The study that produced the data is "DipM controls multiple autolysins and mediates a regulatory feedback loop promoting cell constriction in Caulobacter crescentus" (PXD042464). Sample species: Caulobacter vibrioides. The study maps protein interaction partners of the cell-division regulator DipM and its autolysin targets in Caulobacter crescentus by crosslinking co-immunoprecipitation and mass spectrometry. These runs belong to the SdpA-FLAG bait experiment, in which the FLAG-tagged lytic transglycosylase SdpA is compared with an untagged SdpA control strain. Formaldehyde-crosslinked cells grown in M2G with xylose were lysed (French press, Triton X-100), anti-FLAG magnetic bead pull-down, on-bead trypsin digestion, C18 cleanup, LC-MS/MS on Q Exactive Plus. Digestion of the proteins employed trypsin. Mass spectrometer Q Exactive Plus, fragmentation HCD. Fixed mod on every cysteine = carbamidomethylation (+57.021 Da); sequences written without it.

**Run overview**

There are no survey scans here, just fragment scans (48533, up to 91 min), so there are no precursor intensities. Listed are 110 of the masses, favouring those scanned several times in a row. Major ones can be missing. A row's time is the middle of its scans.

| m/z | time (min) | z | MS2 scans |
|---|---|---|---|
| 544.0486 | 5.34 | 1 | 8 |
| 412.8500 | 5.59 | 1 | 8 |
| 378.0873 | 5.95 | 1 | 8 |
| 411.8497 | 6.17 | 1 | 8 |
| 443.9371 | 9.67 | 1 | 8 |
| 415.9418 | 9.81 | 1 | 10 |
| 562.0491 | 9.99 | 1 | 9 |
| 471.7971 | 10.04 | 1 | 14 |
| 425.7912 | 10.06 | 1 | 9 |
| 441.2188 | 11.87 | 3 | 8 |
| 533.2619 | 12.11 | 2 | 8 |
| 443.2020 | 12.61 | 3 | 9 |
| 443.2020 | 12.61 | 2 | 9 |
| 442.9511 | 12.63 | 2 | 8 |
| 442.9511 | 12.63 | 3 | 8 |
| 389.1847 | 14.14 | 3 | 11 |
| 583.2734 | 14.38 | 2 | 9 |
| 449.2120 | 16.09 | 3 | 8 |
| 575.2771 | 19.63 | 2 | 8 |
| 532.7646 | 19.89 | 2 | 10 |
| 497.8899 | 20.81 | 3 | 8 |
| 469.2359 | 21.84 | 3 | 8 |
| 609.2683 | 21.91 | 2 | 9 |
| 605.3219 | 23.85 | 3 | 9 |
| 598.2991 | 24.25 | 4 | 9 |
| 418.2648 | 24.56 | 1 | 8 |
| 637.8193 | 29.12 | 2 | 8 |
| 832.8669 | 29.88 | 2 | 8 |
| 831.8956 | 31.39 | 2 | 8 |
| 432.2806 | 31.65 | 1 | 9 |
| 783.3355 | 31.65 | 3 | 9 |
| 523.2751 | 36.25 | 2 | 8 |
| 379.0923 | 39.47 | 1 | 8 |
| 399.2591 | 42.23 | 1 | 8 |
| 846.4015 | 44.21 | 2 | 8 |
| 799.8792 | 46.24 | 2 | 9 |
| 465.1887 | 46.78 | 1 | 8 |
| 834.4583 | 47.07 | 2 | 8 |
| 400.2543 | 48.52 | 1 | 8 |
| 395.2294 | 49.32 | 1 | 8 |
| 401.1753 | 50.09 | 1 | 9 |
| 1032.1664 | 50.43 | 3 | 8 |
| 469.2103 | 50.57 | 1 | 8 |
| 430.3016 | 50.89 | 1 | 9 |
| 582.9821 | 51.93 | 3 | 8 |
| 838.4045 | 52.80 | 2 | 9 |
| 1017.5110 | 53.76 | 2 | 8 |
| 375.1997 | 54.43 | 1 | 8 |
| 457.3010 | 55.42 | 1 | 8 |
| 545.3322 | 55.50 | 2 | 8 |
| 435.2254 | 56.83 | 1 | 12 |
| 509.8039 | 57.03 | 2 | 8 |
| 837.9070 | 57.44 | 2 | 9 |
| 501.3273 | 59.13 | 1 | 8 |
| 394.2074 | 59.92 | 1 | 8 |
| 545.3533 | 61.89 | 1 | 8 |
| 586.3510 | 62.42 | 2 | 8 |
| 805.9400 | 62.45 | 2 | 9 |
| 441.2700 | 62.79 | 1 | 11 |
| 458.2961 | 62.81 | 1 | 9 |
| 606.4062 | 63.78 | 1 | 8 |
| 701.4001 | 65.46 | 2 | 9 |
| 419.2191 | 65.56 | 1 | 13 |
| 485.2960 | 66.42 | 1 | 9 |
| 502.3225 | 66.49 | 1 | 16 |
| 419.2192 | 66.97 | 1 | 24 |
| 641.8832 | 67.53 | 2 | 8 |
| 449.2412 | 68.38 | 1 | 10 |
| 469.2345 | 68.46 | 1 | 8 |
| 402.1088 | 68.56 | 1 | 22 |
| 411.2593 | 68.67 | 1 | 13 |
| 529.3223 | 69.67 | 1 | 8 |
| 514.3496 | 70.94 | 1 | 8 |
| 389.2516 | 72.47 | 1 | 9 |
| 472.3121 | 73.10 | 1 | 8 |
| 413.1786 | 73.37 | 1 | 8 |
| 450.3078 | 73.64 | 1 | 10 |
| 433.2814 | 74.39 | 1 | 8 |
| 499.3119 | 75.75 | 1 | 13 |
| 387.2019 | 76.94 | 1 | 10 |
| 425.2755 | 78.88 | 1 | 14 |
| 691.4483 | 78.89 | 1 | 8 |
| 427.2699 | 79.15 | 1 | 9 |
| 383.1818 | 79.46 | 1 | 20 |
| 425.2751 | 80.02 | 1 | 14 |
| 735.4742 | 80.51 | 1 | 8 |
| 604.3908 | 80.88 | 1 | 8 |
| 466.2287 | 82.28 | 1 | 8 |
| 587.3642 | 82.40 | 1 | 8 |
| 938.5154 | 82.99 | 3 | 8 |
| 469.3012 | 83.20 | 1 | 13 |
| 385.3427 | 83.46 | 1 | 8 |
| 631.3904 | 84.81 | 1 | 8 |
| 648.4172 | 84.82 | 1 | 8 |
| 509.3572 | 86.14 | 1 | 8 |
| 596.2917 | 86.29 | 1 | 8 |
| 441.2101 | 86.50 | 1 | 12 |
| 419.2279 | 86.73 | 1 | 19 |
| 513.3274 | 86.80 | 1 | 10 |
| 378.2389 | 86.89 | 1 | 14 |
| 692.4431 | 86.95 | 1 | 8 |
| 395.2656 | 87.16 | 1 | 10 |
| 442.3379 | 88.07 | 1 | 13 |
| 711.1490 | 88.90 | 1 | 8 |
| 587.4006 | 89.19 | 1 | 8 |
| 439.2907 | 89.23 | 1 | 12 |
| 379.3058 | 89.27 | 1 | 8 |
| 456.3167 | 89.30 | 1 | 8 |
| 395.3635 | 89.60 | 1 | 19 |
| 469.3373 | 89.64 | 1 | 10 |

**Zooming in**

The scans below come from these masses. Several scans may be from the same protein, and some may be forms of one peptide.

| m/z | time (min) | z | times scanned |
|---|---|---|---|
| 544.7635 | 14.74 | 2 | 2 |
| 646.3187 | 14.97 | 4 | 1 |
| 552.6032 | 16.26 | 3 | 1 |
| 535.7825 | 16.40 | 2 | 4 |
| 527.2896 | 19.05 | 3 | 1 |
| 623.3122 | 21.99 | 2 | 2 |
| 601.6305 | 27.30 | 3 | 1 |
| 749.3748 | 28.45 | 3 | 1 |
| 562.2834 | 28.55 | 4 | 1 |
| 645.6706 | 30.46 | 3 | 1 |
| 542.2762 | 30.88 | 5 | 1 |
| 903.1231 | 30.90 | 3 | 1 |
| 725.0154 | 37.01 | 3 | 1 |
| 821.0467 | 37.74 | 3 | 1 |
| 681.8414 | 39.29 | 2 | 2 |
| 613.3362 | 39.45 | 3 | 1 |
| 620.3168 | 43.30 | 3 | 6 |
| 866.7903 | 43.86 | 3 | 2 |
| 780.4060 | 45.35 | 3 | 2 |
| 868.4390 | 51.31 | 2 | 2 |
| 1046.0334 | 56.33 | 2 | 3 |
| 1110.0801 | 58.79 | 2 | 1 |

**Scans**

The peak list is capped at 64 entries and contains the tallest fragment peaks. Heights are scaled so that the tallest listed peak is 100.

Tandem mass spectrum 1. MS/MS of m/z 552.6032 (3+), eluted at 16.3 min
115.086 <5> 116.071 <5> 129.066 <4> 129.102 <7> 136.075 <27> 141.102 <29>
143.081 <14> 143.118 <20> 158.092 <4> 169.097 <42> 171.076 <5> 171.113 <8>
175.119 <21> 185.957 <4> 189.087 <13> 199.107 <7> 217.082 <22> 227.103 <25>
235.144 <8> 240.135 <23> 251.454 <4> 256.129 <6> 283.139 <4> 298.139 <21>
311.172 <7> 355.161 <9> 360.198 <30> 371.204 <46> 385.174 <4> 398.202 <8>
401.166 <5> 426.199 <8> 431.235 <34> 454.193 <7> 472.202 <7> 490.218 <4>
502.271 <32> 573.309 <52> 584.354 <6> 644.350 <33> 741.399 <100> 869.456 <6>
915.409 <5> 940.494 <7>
Peak identities: y(1) (175.119), y(4) (360.198), y(5) (431.235), y(6) (502.271), y(7) (573.309), y(8) (644.350), y(9) (741.399), y(9)^2 (371.204), y(11) (869.456), y(12) (940.494), b(2) (217.082), b(5) (490.218), b(10) (915.409), y(1)-17 (158.092), b(4)-18 (401.166), b(5)-18 (472.202), a(2) (189.087), internal-AA-28 (115.086), internal-AG (129.066), internal-AP-28 (141.102), internal-AA (143.081), internal-AP (169.097), internal-PE-28 (199.107), internal-PE (227.103), internal-APA (240.135), internal-APE (298.139), internal-APAA (311.172), internal-PEAG (355.161), internal-PEAGA (426.199)
Sequences that fit: {"TDTTAPEAGAPAAAAGGAR": "confident"}

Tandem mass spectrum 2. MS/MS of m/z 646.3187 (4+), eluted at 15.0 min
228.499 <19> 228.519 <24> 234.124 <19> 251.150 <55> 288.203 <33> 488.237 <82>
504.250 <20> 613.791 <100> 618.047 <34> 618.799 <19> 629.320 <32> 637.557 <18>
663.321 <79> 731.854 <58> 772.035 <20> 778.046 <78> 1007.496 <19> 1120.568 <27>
Peak identities: y(2) (288.203), y(10)^2 (613.791), y(11)^2 (663.321), y(12)^2 (731.854), y(12)^3 (488.237), y(20)^3 (778.046), y(21)^4 (618.047), b(2) (251.150), b(9) (1007.496), b(9)^2 (504.250), b(10) (1120.568), b(11)^2 (629.320)
Sequences that fit: {"LHTERDTPGIHVSGHPCRDELR": "fairly confident"}

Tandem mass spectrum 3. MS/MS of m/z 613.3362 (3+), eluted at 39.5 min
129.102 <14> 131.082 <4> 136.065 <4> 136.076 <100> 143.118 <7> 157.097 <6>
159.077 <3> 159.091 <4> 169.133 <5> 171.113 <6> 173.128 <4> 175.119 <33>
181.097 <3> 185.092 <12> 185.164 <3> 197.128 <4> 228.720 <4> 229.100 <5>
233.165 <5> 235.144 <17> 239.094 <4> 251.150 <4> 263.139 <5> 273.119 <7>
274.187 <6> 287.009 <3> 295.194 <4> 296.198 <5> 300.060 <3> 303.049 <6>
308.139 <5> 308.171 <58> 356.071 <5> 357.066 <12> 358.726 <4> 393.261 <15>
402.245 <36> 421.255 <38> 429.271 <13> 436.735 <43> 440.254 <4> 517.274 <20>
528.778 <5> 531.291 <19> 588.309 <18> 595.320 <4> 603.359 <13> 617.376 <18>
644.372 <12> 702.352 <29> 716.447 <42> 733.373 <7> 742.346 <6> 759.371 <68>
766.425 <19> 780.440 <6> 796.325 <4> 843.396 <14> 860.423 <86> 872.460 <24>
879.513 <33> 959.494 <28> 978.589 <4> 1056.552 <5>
Peak identities: y(1) (175.119), y(2) (274.187), y(3) (402.245), y(4) (517.274), y(5) (588.309), y(6) (702.352), y(7) (759.371), y(8) (860.423), y(9) (959.494), b(2) (171.113), b(3) (308.171), b(4) (421.255), b(6) (617.376), b(7) (716.447), b(7)^2 (358.726), b(8) (879.513), b(8)^2 (440.254), y(7)-17 (742.346), y(8)-17 (843.396), a(2) (143.118), a(4) (393.261), internal-TG-28 (131.082), internal-TG (159.077), internal-PV-28 (169.133), internal-PV (197.128), internal-VY-28 (235.144), internal-HI (251.150), internal-VY (263.139), internal-TGN (273.119), internal-PVV (296.198), imm Y (136.076)
Sequences that fit: {"LGHIPVVYVTGNADQVR": "confident"}
Probably co-isolated: VAPSPMIGDLAR/2 at m/z 613.83, with y(5) (531.291), y(6) (644.372), y(8) (872.460), y(10) (1056.552)

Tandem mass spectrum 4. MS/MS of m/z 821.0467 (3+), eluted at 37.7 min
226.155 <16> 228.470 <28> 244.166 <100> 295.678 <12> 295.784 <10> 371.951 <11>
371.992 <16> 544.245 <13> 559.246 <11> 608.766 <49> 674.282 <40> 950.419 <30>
Peak identities: y(2) (244.166), b(5) (559.246), b(6) (674.282), b(8) (950.419), b(9)^2 (544.245), b(10)^2 (608.766), y(2)-18 (226.155)
Sequences that fit: {"TREGN[Deamidated]DLYHEMIESNVNVDPK": "fairly confident"}

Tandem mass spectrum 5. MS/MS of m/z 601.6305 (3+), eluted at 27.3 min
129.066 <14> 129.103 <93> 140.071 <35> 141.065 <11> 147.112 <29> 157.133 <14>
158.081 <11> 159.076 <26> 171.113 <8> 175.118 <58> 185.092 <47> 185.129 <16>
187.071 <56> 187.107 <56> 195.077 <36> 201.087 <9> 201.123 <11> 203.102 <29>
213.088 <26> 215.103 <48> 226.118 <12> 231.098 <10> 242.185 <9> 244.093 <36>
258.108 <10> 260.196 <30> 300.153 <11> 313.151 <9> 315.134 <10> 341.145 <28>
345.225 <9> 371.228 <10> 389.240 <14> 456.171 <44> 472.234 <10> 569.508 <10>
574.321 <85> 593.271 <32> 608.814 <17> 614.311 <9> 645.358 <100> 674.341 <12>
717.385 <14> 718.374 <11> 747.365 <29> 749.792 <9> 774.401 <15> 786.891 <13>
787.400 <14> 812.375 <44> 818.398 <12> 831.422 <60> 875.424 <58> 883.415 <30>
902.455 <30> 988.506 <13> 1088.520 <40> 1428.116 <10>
Peak identities: y(1) (147.112), y(2) (260.196), y(3) (389.240), y(5) (574.321), y(6) (645.358), y(7) (774.401), y(8) (831.422), y(9) (902.455), y(11) (1088.520), y(12)^2 (608.814), y(16)^2 (786.891), b(2) (231.098), y(1)-18 (129.103), y(2)-18 (242.185), y(3)-18 (371.228), b(2)-18 (213.088), b(4)-18 (341.145), b(5)-18 (456.171), b(8)-18 (812.375), b(9)-18 (883.415), a(2) (203.102), internal-GA (129.066), internal-TG-18 (141.065), internal-TG (159.076), internal-AD (187.071), internal-EA (201.087), internal-GAD (244.093), internal-QE (258.108), internal-ADL (300.153), y(16)^2 M+1 (787.400)
Sequences that fit: {"ETGADLKDAAGEAGQELK": "confident"}

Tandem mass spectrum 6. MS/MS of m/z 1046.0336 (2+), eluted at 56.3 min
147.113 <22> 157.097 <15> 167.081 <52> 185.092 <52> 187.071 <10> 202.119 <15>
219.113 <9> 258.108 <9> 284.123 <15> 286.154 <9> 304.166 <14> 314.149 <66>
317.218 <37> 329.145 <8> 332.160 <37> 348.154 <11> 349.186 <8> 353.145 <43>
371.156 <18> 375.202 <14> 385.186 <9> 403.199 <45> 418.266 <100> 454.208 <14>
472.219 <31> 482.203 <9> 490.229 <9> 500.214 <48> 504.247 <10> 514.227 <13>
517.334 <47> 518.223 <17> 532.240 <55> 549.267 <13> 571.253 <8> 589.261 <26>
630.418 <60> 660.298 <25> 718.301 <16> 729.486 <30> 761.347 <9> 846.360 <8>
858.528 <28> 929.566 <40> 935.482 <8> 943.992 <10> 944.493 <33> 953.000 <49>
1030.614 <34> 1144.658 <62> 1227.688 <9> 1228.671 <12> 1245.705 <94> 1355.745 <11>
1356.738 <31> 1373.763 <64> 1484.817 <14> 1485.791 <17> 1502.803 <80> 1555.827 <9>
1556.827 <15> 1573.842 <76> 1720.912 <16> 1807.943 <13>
Peak identities: y(1) (147.113), y(3) (317.218), y(4) (418.266), y(5) (517.334), y(6) (630.418), y(7) (729.486), y(8) (858.528), y(9) (929.566), y(10) (1030.614), y(11) (1144.658), y(12) (1245.705), y(13) (1373.763), y(14) (1502.803), y(15) (1573.842), y(16) (1720.912), y(17) (1807.943), y(18)^2 (953.000), b(2) (187.071), b(3) (284.123), b(4) (371.156), b(5) (518.223), b(6) (589.261), b(7) (718.301), b(8) (846.360), y(12)-18 (1227.688), y(12)-17 (1228.671), y(13)-18 (1355.745), y(13)-17 (1356.738), y(14)-17 (1485.791), y(15)-18 (1555.827), y(15)-17 (1556.827), y(18)-18^2 (943.992), y(18)-17^2 (944.493), b(4)-18 (353.145), b(5)-18 (500.214), b(6)-18 (571.253), a(5) (490.229), internal-PS-28 (157.097), internal-PS-18 (167.081), internal-PS (185.092), internal-FA (219.113), internal-EQ (258.108), internal-PSF-18 (314.149), internal-AEQ (329.145), internal-PSF (332.160), internal-FAE (348.154), internal-APSF (403.199), internal-PSFAE (532.240), internal-PSFAEQ (660.298)
Sequences that fit: {"DAPSFAEQTNTAEVLVTGIK": "confident"}

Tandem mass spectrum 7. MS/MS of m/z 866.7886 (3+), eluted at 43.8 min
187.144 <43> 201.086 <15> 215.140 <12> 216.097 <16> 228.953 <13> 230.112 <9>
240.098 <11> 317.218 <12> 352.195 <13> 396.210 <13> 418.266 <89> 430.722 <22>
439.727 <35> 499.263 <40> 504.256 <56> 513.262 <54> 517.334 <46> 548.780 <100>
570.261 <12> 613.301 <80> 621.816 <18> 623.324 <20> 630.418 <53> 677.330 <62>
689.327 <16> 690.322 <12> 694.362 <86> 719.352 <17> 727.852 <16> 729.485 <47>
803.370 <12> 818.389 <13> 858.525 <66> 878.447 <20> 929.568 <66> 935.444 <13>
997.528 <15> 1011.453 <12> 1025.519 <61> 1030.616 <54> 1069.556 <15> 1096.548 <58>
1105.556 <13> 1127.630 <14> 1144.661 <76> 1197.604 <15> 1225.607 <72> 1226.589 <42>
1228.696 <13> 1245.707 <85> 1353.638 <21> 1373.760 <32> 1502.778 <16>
Compared with scan 6, this peptide measures about 507.29 Da heavier. The peaks in common include that scan's y(6), y(7), y(8), y(9), y(10), y(11), y(12) and y(13). Shifted by that mass: scan 6's b(2) to 694.362 (b(6) here), b(4) to 878.447 (b(8) here), b(5) to 1025.519 (b(9) here), b(6) to 1096.548 (b(10) here), b(7) to 1225.607 (b(11) here).
Peak identities: y(3) (317.218), y(4) (418.266), y(5) (517.334), y(6) (630.418), y(7) (729.485), y(8) (858.525), y(9) (929.568), y(10) (1030.616), y(11) (1144.661), y(12) (1245.707), y(13) (1373.760), b(2) (215.140), b(3) (352.195), b(5) (623.324), b(6) (694.362), b(7)^2 (396.210), b(8) (878.447), b(8)^2 (439.727), b(9) (1025.519), b(9)^2 (513.262), b(10) (1096.548), b(10)^2 (548.780), b(11) (1225.607), b(11)^2 (613.301), b(12) (1353.638), b(12)^2 (677.330), b(13)^2 (727.852), b(17)^2 (935.444), y(11)-17 (1127.630), b(8)-18^2 (430.722), b(9)-18^2 (504.256), a(2) (187.144), a(11) (1197.604), internal-AE (201.086), internal-TN (216.097), internal-QT (230.112)
Sequences that fit: {"TIHRDAPSFAEQTNTAEVLVTGIK": "confident"}

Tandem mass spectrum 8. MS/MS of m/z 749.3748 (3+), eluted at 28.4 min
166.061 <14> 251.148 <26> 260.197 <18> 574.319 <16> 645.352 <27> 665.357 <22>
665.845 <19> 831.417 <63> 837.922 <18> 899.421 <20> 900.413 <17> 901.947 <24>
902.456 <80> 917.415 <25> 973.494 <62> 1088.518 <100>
Against scan 5, this peptide measures about 443.23 Da heavier. The peaks in common include that scan's y(2), y(5), y(6), y(8), y(9) and y(11).
Peak identities: y(2) (260.197), y(5) (574.319), y(6) (645.352), y(8) (831.417), y(9) (902.456), y(10) (973.494), y(11) (1088.518), y(13)^2 (665.357), y(18)^2 (901.947), b(9) (917.415), b(9)-18 (899.421)
Sequences that fit: {"ESVKETGADLKDAAGEAGQELK": "fairly confident"}

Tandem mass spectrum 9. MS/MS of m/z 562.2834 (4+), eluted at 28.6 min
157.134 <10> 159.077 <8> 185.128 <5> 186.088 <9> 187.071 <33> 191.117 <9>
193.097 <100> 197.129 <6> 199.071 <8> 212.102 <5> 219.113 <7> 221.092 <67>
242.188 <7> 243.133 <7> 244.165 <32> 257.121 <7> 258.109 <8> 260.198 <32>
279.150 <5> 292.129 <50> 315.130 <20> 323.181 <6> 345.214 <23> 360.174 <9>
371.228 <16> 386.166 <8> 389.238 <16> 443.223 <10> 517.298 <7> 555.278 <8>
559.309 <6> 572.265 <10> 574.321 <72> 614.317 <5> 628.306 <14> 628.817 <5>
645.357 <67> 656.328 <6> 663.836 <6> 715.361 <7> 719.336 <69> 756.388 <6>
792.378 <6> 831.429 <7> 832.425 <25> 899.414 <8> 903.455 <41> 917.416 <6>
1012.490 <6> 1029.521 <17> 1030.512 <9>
The same neutral mass as scan 8, at another charge and at about the same time. The peaks in common include scan 8's b(9), y(2), y(5), y(6) and y(8).
Peak identities: y(2) (260.198), y(3) (389.238), y(4) (517.298), y(5) (574.321), y(6) (645.357), y(6)^2 (323.181), y(8) (831.429), b(9) (917.416), b(10) (1030.512), y(2)-18 (242.188), y(3)-18 (371.228), y(5)-17^2 (279.150), y(7)-18 (756.388), y(9)-17^2 (443.223), b(2)-18 (199.071), b(5)-18 (555.278), b(6)-18 (656.328), b(9)-18 (899.414), b(10)-18 (1012.490), b(12)-18^2 (628.306), b(13)-18^2 (663.836), b(16)-18^2 (792.378), internal-DAA (258.109), internal-GQE (315.130), internal-EAGQ (386.166)
Sequences that fit: {"ESVKETGADLKDAAGEAGQELK": "fairly confident"}
Probably co-isolated: GYALCDVTPK/2 at m/z 562.28, with b(2) (221.092), y(2) (244.165), b(3) (292.129), y(3) (345.214), y(5) (559.309), y(6) (719.336), y(7) (832.425)

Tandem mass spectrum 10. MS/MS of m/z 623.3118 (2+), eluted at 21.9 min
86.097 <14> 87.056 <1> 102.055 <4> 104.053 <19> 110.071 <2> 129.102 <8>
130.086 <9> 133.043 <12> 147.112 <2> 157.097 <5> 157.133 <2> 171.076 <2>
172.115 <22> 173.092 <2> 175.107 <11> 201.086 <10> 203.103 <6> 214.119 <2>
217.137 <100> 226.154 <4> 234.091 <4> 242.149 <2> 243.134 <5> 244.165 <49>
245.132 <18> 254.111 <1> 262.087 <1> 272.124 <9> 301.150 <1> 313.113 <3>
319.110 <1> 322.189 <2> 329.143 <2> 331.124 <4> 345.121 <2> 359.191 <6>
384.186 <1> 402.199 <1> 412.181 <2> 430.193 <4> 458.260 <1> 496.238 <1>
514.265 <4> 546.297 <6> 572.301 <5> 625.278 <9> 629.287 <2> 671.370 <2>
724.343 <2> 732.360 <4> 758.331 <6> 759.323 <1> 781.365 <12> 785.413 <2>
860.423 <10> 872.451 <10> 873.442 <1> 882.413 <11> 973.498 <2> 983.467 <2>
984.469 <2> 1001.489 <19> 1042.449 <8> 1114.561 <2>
Peak identities: y(1) (147.112), y(2) (244.165), y(3) (359.191), y(4) (458.260), y(5) (572.301), y(6) (671.370), y(7) (785.413), y(8) (872.451), y(9) (1001.489), y(10) (1114.561), b(2) (245.132), y(1)-18 (129.102), y(1)-17 (130.086), y(2)-18 (226.154), y(9)-18 (983.467), y(9)-17 (984.469), a(2) (217.137), internal-NV (214.119), internal-IE (243.134), internal-SNV (301.150), internal-ESN-18 (313.113), internal-NVD (329.143), internal-ESN (331.124), internal-ESNV (430.193), imm L/I (86.097), imm N (87.056), imm E (102.055), imm M (104.053)
Sequences that fit: {"MIESNVNVDPK": "confident"}

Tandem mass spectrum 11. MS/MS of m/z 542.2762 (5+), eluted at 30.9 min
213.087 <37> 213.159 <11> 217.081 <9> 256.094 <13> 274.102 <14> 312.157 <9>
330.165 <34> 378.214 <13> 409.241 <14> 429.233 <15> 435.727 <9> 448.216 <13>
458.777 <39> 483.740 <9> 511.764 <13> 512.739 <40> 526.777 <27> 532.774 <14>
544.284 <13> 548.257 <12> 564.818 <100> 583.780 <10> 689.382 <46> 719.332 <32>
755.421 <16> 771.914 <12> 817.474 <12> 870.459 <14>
Peak identities: y(7) (689.382), y(8) (817.474), y(8)^2 (409.241), y(9)^2 (458.777), y(11)^2 (564.818), b(12)^2 (583.780), internal-ASD-18 (256.094), internal-ASD (274.102), internal-PDV (312.157)
Sequences that fit: {"AAASDVKDAAHEIANDPDVKEAGTAIK": "tentative"}

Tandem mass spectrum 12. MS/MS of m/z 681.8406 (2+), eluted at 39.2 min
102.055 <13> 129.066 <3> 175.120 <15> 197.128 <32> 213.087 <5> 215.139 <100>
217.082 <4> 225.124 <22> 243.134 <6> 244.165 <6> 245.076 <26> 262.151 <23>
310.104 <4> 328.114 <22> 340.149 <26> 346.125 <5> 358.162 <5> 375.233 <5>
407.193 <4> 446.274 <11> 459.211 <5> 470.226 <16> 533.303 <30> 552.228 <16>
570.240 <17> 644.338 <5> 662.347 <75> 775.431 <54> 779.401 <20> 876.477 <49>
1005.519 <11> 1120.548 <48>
Peak identities: y(1) (175.120), y(2) (262.151), y(3) (375.233), y(4) (446.274), y(5) (533.303), y(6) (662.347), y(7) (775.431), y(8) (876.477), y(9) (1005.519), y(10) (1120.548), b(2) (243.134), b(3) (358.162), y(6)-18 (644.338), b(2)-18 (225.124), b(3)-18 (340.149), b(5)-18 (570.240), a(1) (102.055), a(2) (215.139), internal-ES (217.082), internal-DE (245.076), internal-DET-18 (328.114), internal-DET (346.125), internal-IDET (459.211)
Sequences that fit: {"EIDETIESAISR": "confident"}

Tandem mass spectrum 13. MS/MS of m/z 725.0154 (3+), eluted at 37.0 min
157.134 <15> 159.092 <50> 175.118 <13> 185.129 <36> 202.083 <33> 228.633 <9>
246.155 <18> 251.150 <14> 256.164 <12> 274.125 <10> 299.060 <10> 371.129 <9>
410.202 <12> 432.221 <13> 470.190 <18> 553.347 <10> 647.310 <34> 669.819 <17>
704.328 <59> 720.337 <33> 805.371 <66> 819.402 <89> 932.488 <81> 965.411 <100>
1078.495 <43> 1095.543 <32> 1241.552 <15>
Peak identities: y(1) (175.118), y(2) (246.155), y(4) (432.221), y(6) (647.310), y(7) (704.328), y(8) (805.371), y(9) (965.411), y(10) (1078.495), y(11) (1241.552), b(2) (251.150), b(6) (720.337), b(7) (819.402), b(7)^2 (410.202), b(8) (932.488), b(9) (1095.543), internal-PENE (470.190)
Sequences that fit: {"HLPENEVLYLCTGSQGEAR": "confident"}

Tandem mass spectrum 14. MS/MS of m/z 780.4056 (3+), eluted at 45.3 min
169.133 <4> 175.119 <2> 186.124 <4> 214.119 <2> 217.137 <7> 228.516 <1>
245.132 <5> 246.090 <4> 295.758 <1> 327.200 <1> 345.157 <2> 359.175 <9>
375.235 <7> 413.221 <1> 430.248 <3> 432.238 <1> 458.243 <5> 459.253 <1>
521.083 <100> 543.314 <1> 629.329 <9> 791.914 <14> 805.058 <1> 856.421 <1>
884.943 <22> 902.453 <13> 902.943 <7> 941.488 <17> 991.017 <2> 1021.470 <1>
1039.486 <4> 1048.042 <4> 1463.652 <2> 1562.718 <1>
Peak identities: y(1) (175.119), y(3) (375.235), y(11)^2 (629.329), y(14)^2 (791.914), y(16)^2 (884.943), y(17)^2 (941.488), y(18)^2 (991.017), y(19)^2 (1048.042), b(2) (245.132), b(3) (359.175), b(4) (458.243), a(2) (217.137), a(4) (430.248), internal-NVI (327.200), internal-MNV (345.157)
Sequences that fit: {"IMNVIGEPIDEQGPIRSDISR": "fairly confident"}

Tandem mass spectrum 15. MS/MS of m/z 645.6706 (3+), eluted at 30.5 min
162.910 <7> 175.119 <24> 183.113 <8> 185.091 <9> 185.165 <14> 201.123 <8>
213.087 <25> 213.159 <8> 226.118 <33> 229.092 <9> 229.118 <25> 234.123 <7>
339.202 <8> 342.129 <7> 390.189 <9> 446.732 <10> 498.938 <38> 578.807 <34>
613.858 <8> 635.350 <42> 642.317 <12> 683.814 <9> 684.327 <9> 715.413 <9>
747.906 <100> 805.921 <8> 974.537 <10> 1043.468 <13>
Peak identities: y(1) (175.119), y(11)^2 (578.807), y(12)^2 (635.350), y(14)^2 (747.906), b(2) (229.118), a(2) (201.123), internal-DP-28 (185.091), internal-DP (213.087), internal-PQ (226.118), internal-PQL (339.202)
Sequences that fit: {"IDPDPQLGAPTDEAAIRR": "fairly confident"}

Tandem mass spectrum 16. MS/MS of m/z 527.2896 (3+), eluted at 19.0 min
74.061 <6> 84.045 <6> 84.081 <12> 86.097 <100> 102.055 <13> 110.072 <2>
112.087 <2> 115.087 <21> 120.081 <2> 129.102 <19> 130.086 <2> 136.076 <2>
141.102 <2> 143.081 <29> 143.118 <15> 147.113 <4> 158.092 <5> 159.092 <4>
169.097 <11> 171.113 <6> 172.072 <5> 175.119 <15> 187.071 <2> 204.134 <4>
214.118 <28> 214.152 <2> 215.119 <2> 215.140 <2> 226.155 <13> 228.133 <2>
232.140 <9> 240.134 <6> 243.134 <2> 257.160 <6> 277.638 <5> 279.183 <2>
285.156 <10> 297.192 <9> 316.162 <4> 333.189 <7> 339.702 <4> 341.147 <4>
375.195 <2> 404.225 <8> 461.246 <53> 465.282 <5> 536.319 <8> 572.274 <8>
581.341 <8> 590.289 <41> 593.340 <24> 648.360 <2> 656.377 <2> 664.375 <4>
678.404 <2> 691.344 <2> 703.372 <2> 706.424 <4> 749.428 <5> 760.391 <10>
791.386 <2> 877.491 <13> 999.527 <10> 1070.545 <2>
Peak identities: y(1) (175.119), y(2) (232.140), y(3) (333.189), y(4) (404.225), y(5) (461.246), y(6) (590.289), y(7) (703.372), y(8) (760.391), y(11) (999.527), y(12) (1070.545), y(14)^2 (648.360), b(2) (143.081), b(3) (214.118), b(4) (285.156), b(7) (581.341), b(8)^2 (339.702), b(9) (749.428), b(11) (877.491), y(1)-17 (158.092), y(3)-17 (316.162), y(6)-18 (572.274), a(2) (115.087), a(4) (257.160), internal-AP-28 (141.102), internal-GL-28 (143.118), internal-AP (169.097), internal-GL (171.113), internal-EG (187.071), internal-LE-28 (215.140), internal-PK (226.155), internal-AAP (240.134), internal-LE (243.134), internal-APK (297.192), internal-PKAPA (465.282), internal-PKAPAA (536.319), imm T (74.061), imm E-18 (84.045), imm K-17 (84.081), imm L/I (86.097), imm E (102.055), imm R-17 (112.087)
Sequences that fit: {"AAAAPKAPAAGLEGATGR": "confident"}

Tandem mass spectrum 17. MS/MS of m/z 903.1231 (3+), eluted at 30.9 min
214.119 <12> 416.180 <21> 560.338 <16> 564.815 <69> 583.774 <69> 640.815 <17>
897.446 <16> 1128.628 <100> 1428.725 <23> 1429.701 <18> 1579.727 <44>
Peak identities: y(6) (560.338), y(11) (1128.628), y(11)^2 (564.815), y(14) (1428.725), b(3) (214.119), b(5) (416.180), b(12)^2 (583.774), b(16) (1579.727), parent-17^3 (897.446)
Sequences that fit: {"AAASDVKDAAHEIANDPDVKEAGTAIK": "tentative"}

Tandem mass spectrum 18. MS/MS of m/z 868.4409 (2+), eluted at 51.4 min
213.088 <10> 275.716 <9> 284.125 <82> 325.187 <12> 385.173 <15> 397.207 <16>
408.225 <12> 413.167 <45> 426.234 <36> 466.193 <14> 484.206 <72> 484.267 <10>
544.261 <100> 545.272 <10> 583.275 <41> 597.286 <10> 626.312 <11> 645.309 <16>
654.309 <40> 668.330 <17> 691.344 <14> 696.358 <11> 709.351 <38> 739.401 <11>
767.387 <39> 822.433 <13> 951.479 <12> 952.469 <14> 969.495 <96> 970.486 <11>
Peak identities: y(5) (544.261), y(6) (645.309), y(9) (969.495), b(4) (397.207), b(6) (597.286), b(7) (668.330), b(8) (767.387), y(9)-18 (951.479), y(9)-17 (952.469), a(8) (739.401), internal-APD (284.125), internal-PLN (325.187), internal-TPAD (385.173), internal-PDAE (413.167), internal-PLNT (426.234), internal-PDAEA (484.206), internal-PDAEAV (583.275)
Sequences that fit: {"IAPDAEAVPLNTPADLE": "fairly confident"}

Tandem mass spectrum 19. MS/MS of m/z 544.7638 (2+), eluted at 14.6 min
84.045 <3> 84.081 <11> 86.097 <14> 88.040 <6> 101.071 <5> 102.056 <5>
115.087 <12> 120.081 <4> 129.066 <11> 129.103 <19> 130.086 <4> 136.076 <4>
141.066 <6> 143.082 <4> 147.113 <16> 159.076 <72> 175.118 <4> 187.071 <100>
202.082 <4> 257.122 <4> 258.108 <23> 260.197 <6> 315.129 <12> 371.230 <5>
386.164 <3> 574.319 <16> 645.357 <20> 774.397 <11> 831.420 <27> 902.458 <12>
Compared with scan 5, the neutral mass is about 714.36 Da lighter. The peaks in common include scan 5's y(1), y(2), y(5), y(6), y(7), y(8) and y(9).
Peak identities: y(1) (147.113), y(2) (260.197), y(5) (574.319), y(6) (645.357), y(7) (774.397), y(8) (831.420), y(9) (902.458), b(2) (187.071), b(3) (258.108), b(4) (315.129), y(1)-18 (129.103), y(1)-17 (130.086), y(3)-18 (371.230), a(1) (88.040), a(2) (159.076), internal-AA-28 (115.087), internal-AG (129.066), internal-AA (143.082), internal-AGQ (257.122), internal-EAGQ (386.164), imm E-18 (84.045), imm K-17 (84.081), imm L/I (86.097), imm Q (101.071), imm E (102.056)
Sequences that fit: {"DAAGEAGQELK": "confident"}

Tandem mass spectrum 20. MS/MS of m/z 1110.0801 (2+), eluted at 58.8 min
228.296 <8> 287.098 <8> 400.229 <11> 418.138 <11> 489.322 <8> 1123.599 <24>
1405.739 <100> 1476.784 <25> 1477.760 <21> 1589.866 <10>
Peak identities: y(4) (400.229), y(11) (1123.599), y(14) (1405.739), y(16) (1589.866), b(3) (287.098), b(4) (418.138), b(15) (1476.784)
Sequences that fit: {"NGDMVLLAPGQPGIIDEVPAGR": "fairly confident"}

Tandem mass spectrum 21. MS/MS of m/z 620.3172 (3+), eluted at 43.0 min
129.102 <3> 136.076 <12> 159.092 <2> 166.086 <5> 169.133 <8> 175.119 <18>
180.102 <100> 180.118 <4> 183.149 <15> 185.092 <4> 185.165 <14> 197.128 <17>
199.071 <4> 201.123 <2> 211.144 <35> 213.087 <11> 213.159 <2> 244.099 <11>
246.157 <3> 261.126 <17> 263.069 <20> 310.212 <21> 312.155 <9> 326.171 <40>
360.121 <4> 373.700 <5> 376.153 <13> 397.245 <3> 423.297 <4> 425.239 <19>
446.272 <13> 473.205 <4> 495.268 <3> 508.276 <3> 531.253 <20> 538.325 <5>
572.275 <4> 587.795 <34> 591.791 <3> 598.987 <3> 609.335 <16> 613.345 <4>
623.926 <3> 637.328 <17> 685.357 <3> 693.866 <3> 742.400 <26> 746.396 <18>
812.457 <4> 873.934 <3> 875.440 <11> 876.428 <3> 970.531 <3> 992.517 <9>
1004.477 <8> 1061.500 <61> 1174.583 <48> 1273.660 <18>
Peak identities: y(1) (175.119), y(2) (246.157), y(4) (446.272), y(5) (609.335), y(6) (746.396), y(6)^2 (373.700), y(7) (875.440), y(8) (1004.477), y(9) (1061.500), y(9)^2 (531.253), y(10) (1174.583), y(10)^2 (587.795), y(11) (1273.660), y(11)^2 (637.328), y(12)^2 (693.866), y(13)^2 (742.400), y(13)^3 (495.268), b(2) (261.126), b(3) (376.153), b(4) (473.205), b(6) (685.357), b(2)-64 (197.128), b(3)-64 (312.155), parent-64^3 (598.987), internal-PL-28 (183.149), internal-DP-28 (185.092), internal-LV-28 (185.165), internal-TV (201.123), internal-PL (211.144), internal-DP (213.087), internal-LV (213.159), internal-M[Oxidation]D (263.069), internal-PLV (310.212), internal-DPL (326.171), internal-M[Oxidation]DP (360.121), internal-PLVI (423.297), internal-DPLV (425.239), imm Y (136.076)
Sequences that fit: {"IM[Oxidation]DPLVIGEEHYTVAR": "confident"}

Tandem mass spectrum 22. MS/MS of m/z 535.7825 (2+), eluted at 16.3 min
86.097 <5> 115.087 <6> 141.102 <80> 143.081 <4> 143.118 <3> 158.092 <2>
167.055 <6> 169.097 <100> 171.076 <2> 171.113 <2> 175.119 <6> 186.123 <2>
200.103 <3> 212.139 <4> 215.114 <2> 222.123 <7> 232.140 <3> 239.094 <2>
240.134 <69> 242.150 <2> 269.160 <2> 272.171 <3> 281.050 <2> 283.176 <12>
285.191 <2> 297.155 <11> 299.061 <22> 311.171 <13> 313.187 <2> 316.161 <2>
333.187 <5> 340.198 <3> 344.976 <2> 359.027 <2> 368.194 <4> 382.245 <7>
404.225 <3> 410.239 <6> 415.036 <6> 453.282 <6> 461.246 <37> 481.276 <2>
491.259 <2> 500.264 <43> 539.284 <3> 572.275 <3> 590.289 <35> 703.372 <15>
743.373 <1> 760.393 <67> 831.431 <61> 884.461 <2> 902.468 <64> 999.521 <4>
Against scan 16, this peptide measures about 509.30 Da lighter. Recurring here: scan 16's y(2), y(3), y(4), y(5), y(6), y(7), y(8) and y(11). Moved by the same mass: scan 16's b(9) to 240.134 (b(3) here), b(11) to 368.194 (b(5) here).
Peak identities: y(1) (175.119), y(2) (232.140), y(3) (333.187), y(4) (404.225), y(5) (461.246), y(6) (590.289), y(7) (703.372), y(8) (760.393), y(9) (831.431), y(10) (902.468), y(11) (999.521), y(11)^2 (500.264), b(2) (169.097), b(3) (240.134), b(4) (311.171), b(5) (368.194), b(6) (481.276), y(1)-17 (158.092), y(2)-17 (215.114), y(3)-17 (316.161), y(6)-18 (572.275), y(8)-17 (743.373), y(10)-18 (884.461), y(11)-18^2 (491.259), b(3)-18 (222.123), a(2) (141.102), a(3) (212.139), a(4) (283.176), a(5) (340.198), a(6) (453.282), internal-AA-28 (115.087), internal-AA (143.081), internal-GL-28 (143.118), internal-GL (171.113), internal-AAG (200.103), internal-AGL (242.150), internal-PAAG (297.155), internal-AAGL (313.187), internal-PAAGL (410.239), internal-PAAGLE (539.284), imm L/I (86.097)
Sequences that fit: {"APAAGLEGATGR": "confident"}

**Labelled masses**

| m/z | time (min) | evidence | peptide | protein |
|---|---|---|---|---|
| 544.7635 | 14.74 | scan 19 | DAAGEAGQELK | Conserved cell surface protein (A0A0H3C471) |
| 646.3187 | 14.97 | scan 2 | LHTERDTPGIHVSGHPCRDELR | Metal-dependent hydrolase (A0A0H3C8R5) |
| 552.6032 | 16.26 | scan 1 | TDTTAPEAGAPAAAAGGAR | rpsR |
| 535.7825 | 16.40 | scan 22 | APAAGLEGATGR | atpD |
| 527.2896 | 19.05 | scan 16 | AAAAPKAPAAGLEGATGR | atpD |
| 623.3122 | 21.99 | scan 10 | MIESNVNVDPK | atpD |
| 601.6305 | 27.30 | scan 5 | ETGADLKDAAGEAGQELK | Conserved cell surface protein (A0A0H3C471) |
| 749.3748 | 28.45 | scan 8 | ESVKETGADLKDAAGEAGQELK | Conserved cell surface protein (A0A0H3C471) |
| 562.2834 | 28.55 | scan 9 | ESVKETGADLKDAAGEAGQELK | Conserved cell surface protein (A0A0H3C471) |
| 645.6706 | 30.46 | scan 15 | IDPDPQLGAPTDEAAIRR | Metal-dependent hydrolase (A0A0H3C8R5) |
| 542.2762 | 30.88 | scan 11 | AAASDVKDAAHEIANDPDVKEAGTAIK (uncertain) | Conserved cell surface protein (A0A0H3C471), if the peptide is right |
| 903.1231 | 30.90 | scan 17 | AAASDVKDAAHEIANDPDVKEAGTAIK (uncertain) | Conserved cell surface protein (A0A0H3C471), if the peptide is right |
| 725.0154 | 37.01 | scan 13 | HLPENEVLYLCTGSQGEAR | Metal-dependent hydrolase (A0A0H3C8R5) |
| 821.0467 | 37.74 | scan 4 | TREGN[Deamidated]DLYHEMIESNVNVDPK | atpD |
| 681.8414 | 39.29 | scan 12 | EIDETIESAISR | Metal-dependent hydrolase (A0A0H3C8R5) |
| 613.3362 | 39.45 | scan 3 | LGHIPVVYVTGNADQVR | Two-component receiver domain protein (A0A0H3C9M1) |
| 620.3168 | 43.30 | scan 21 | IM[Oxidation]DPLVIGEEHYTVAR | atpD |
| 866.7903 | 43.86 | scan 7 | TIHRDAPSFAEQTNTAEVLVTGIK | atpD |
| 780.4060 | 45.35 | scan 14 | IMNVIGEPIDEQGPIRSDISR | atpD |
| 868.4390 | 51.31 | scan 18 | IAPDAEAVPLNTPADLE | Malonyl CoA-acyl carrier protein transacylase (A0A0H3C853) |
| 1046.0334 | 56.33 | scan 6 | DAPSFAEQTNTAEVLVTGIK | atpD |
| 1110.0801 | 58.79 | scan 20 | NGDMVLLAPGQPGIIDEVPAGR | Metal-dependent hydrolase (A0A0H3C8R5) |

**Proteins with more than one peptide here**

- Scans 2, 12, 13, 15 and 20: 5 peptides of Metal-dependent hydrolase (CCNA_02012, A0A0H3C8R5). These scans cover residues 171-188, 291-309, 359-380, 421-442 and 525-536 of its 559 residues.
- Scans 4, 6, 7, 10, 14, 16, 21 and 22: 8 peptides of ATP synthase subunit beta (atpD, Q9A2V9). These scans cover residues 49-66, 150-194, 246-266 and 419-434 of its 539 residues.
- Scans 5, 8, 9 and 19: 3 peptides of Conserved cell surface protein (CCNA_00282, A0A0H3C471). These scans cover residues 63-84 of its 110 residues. Scans 11 and 17 may belong here too.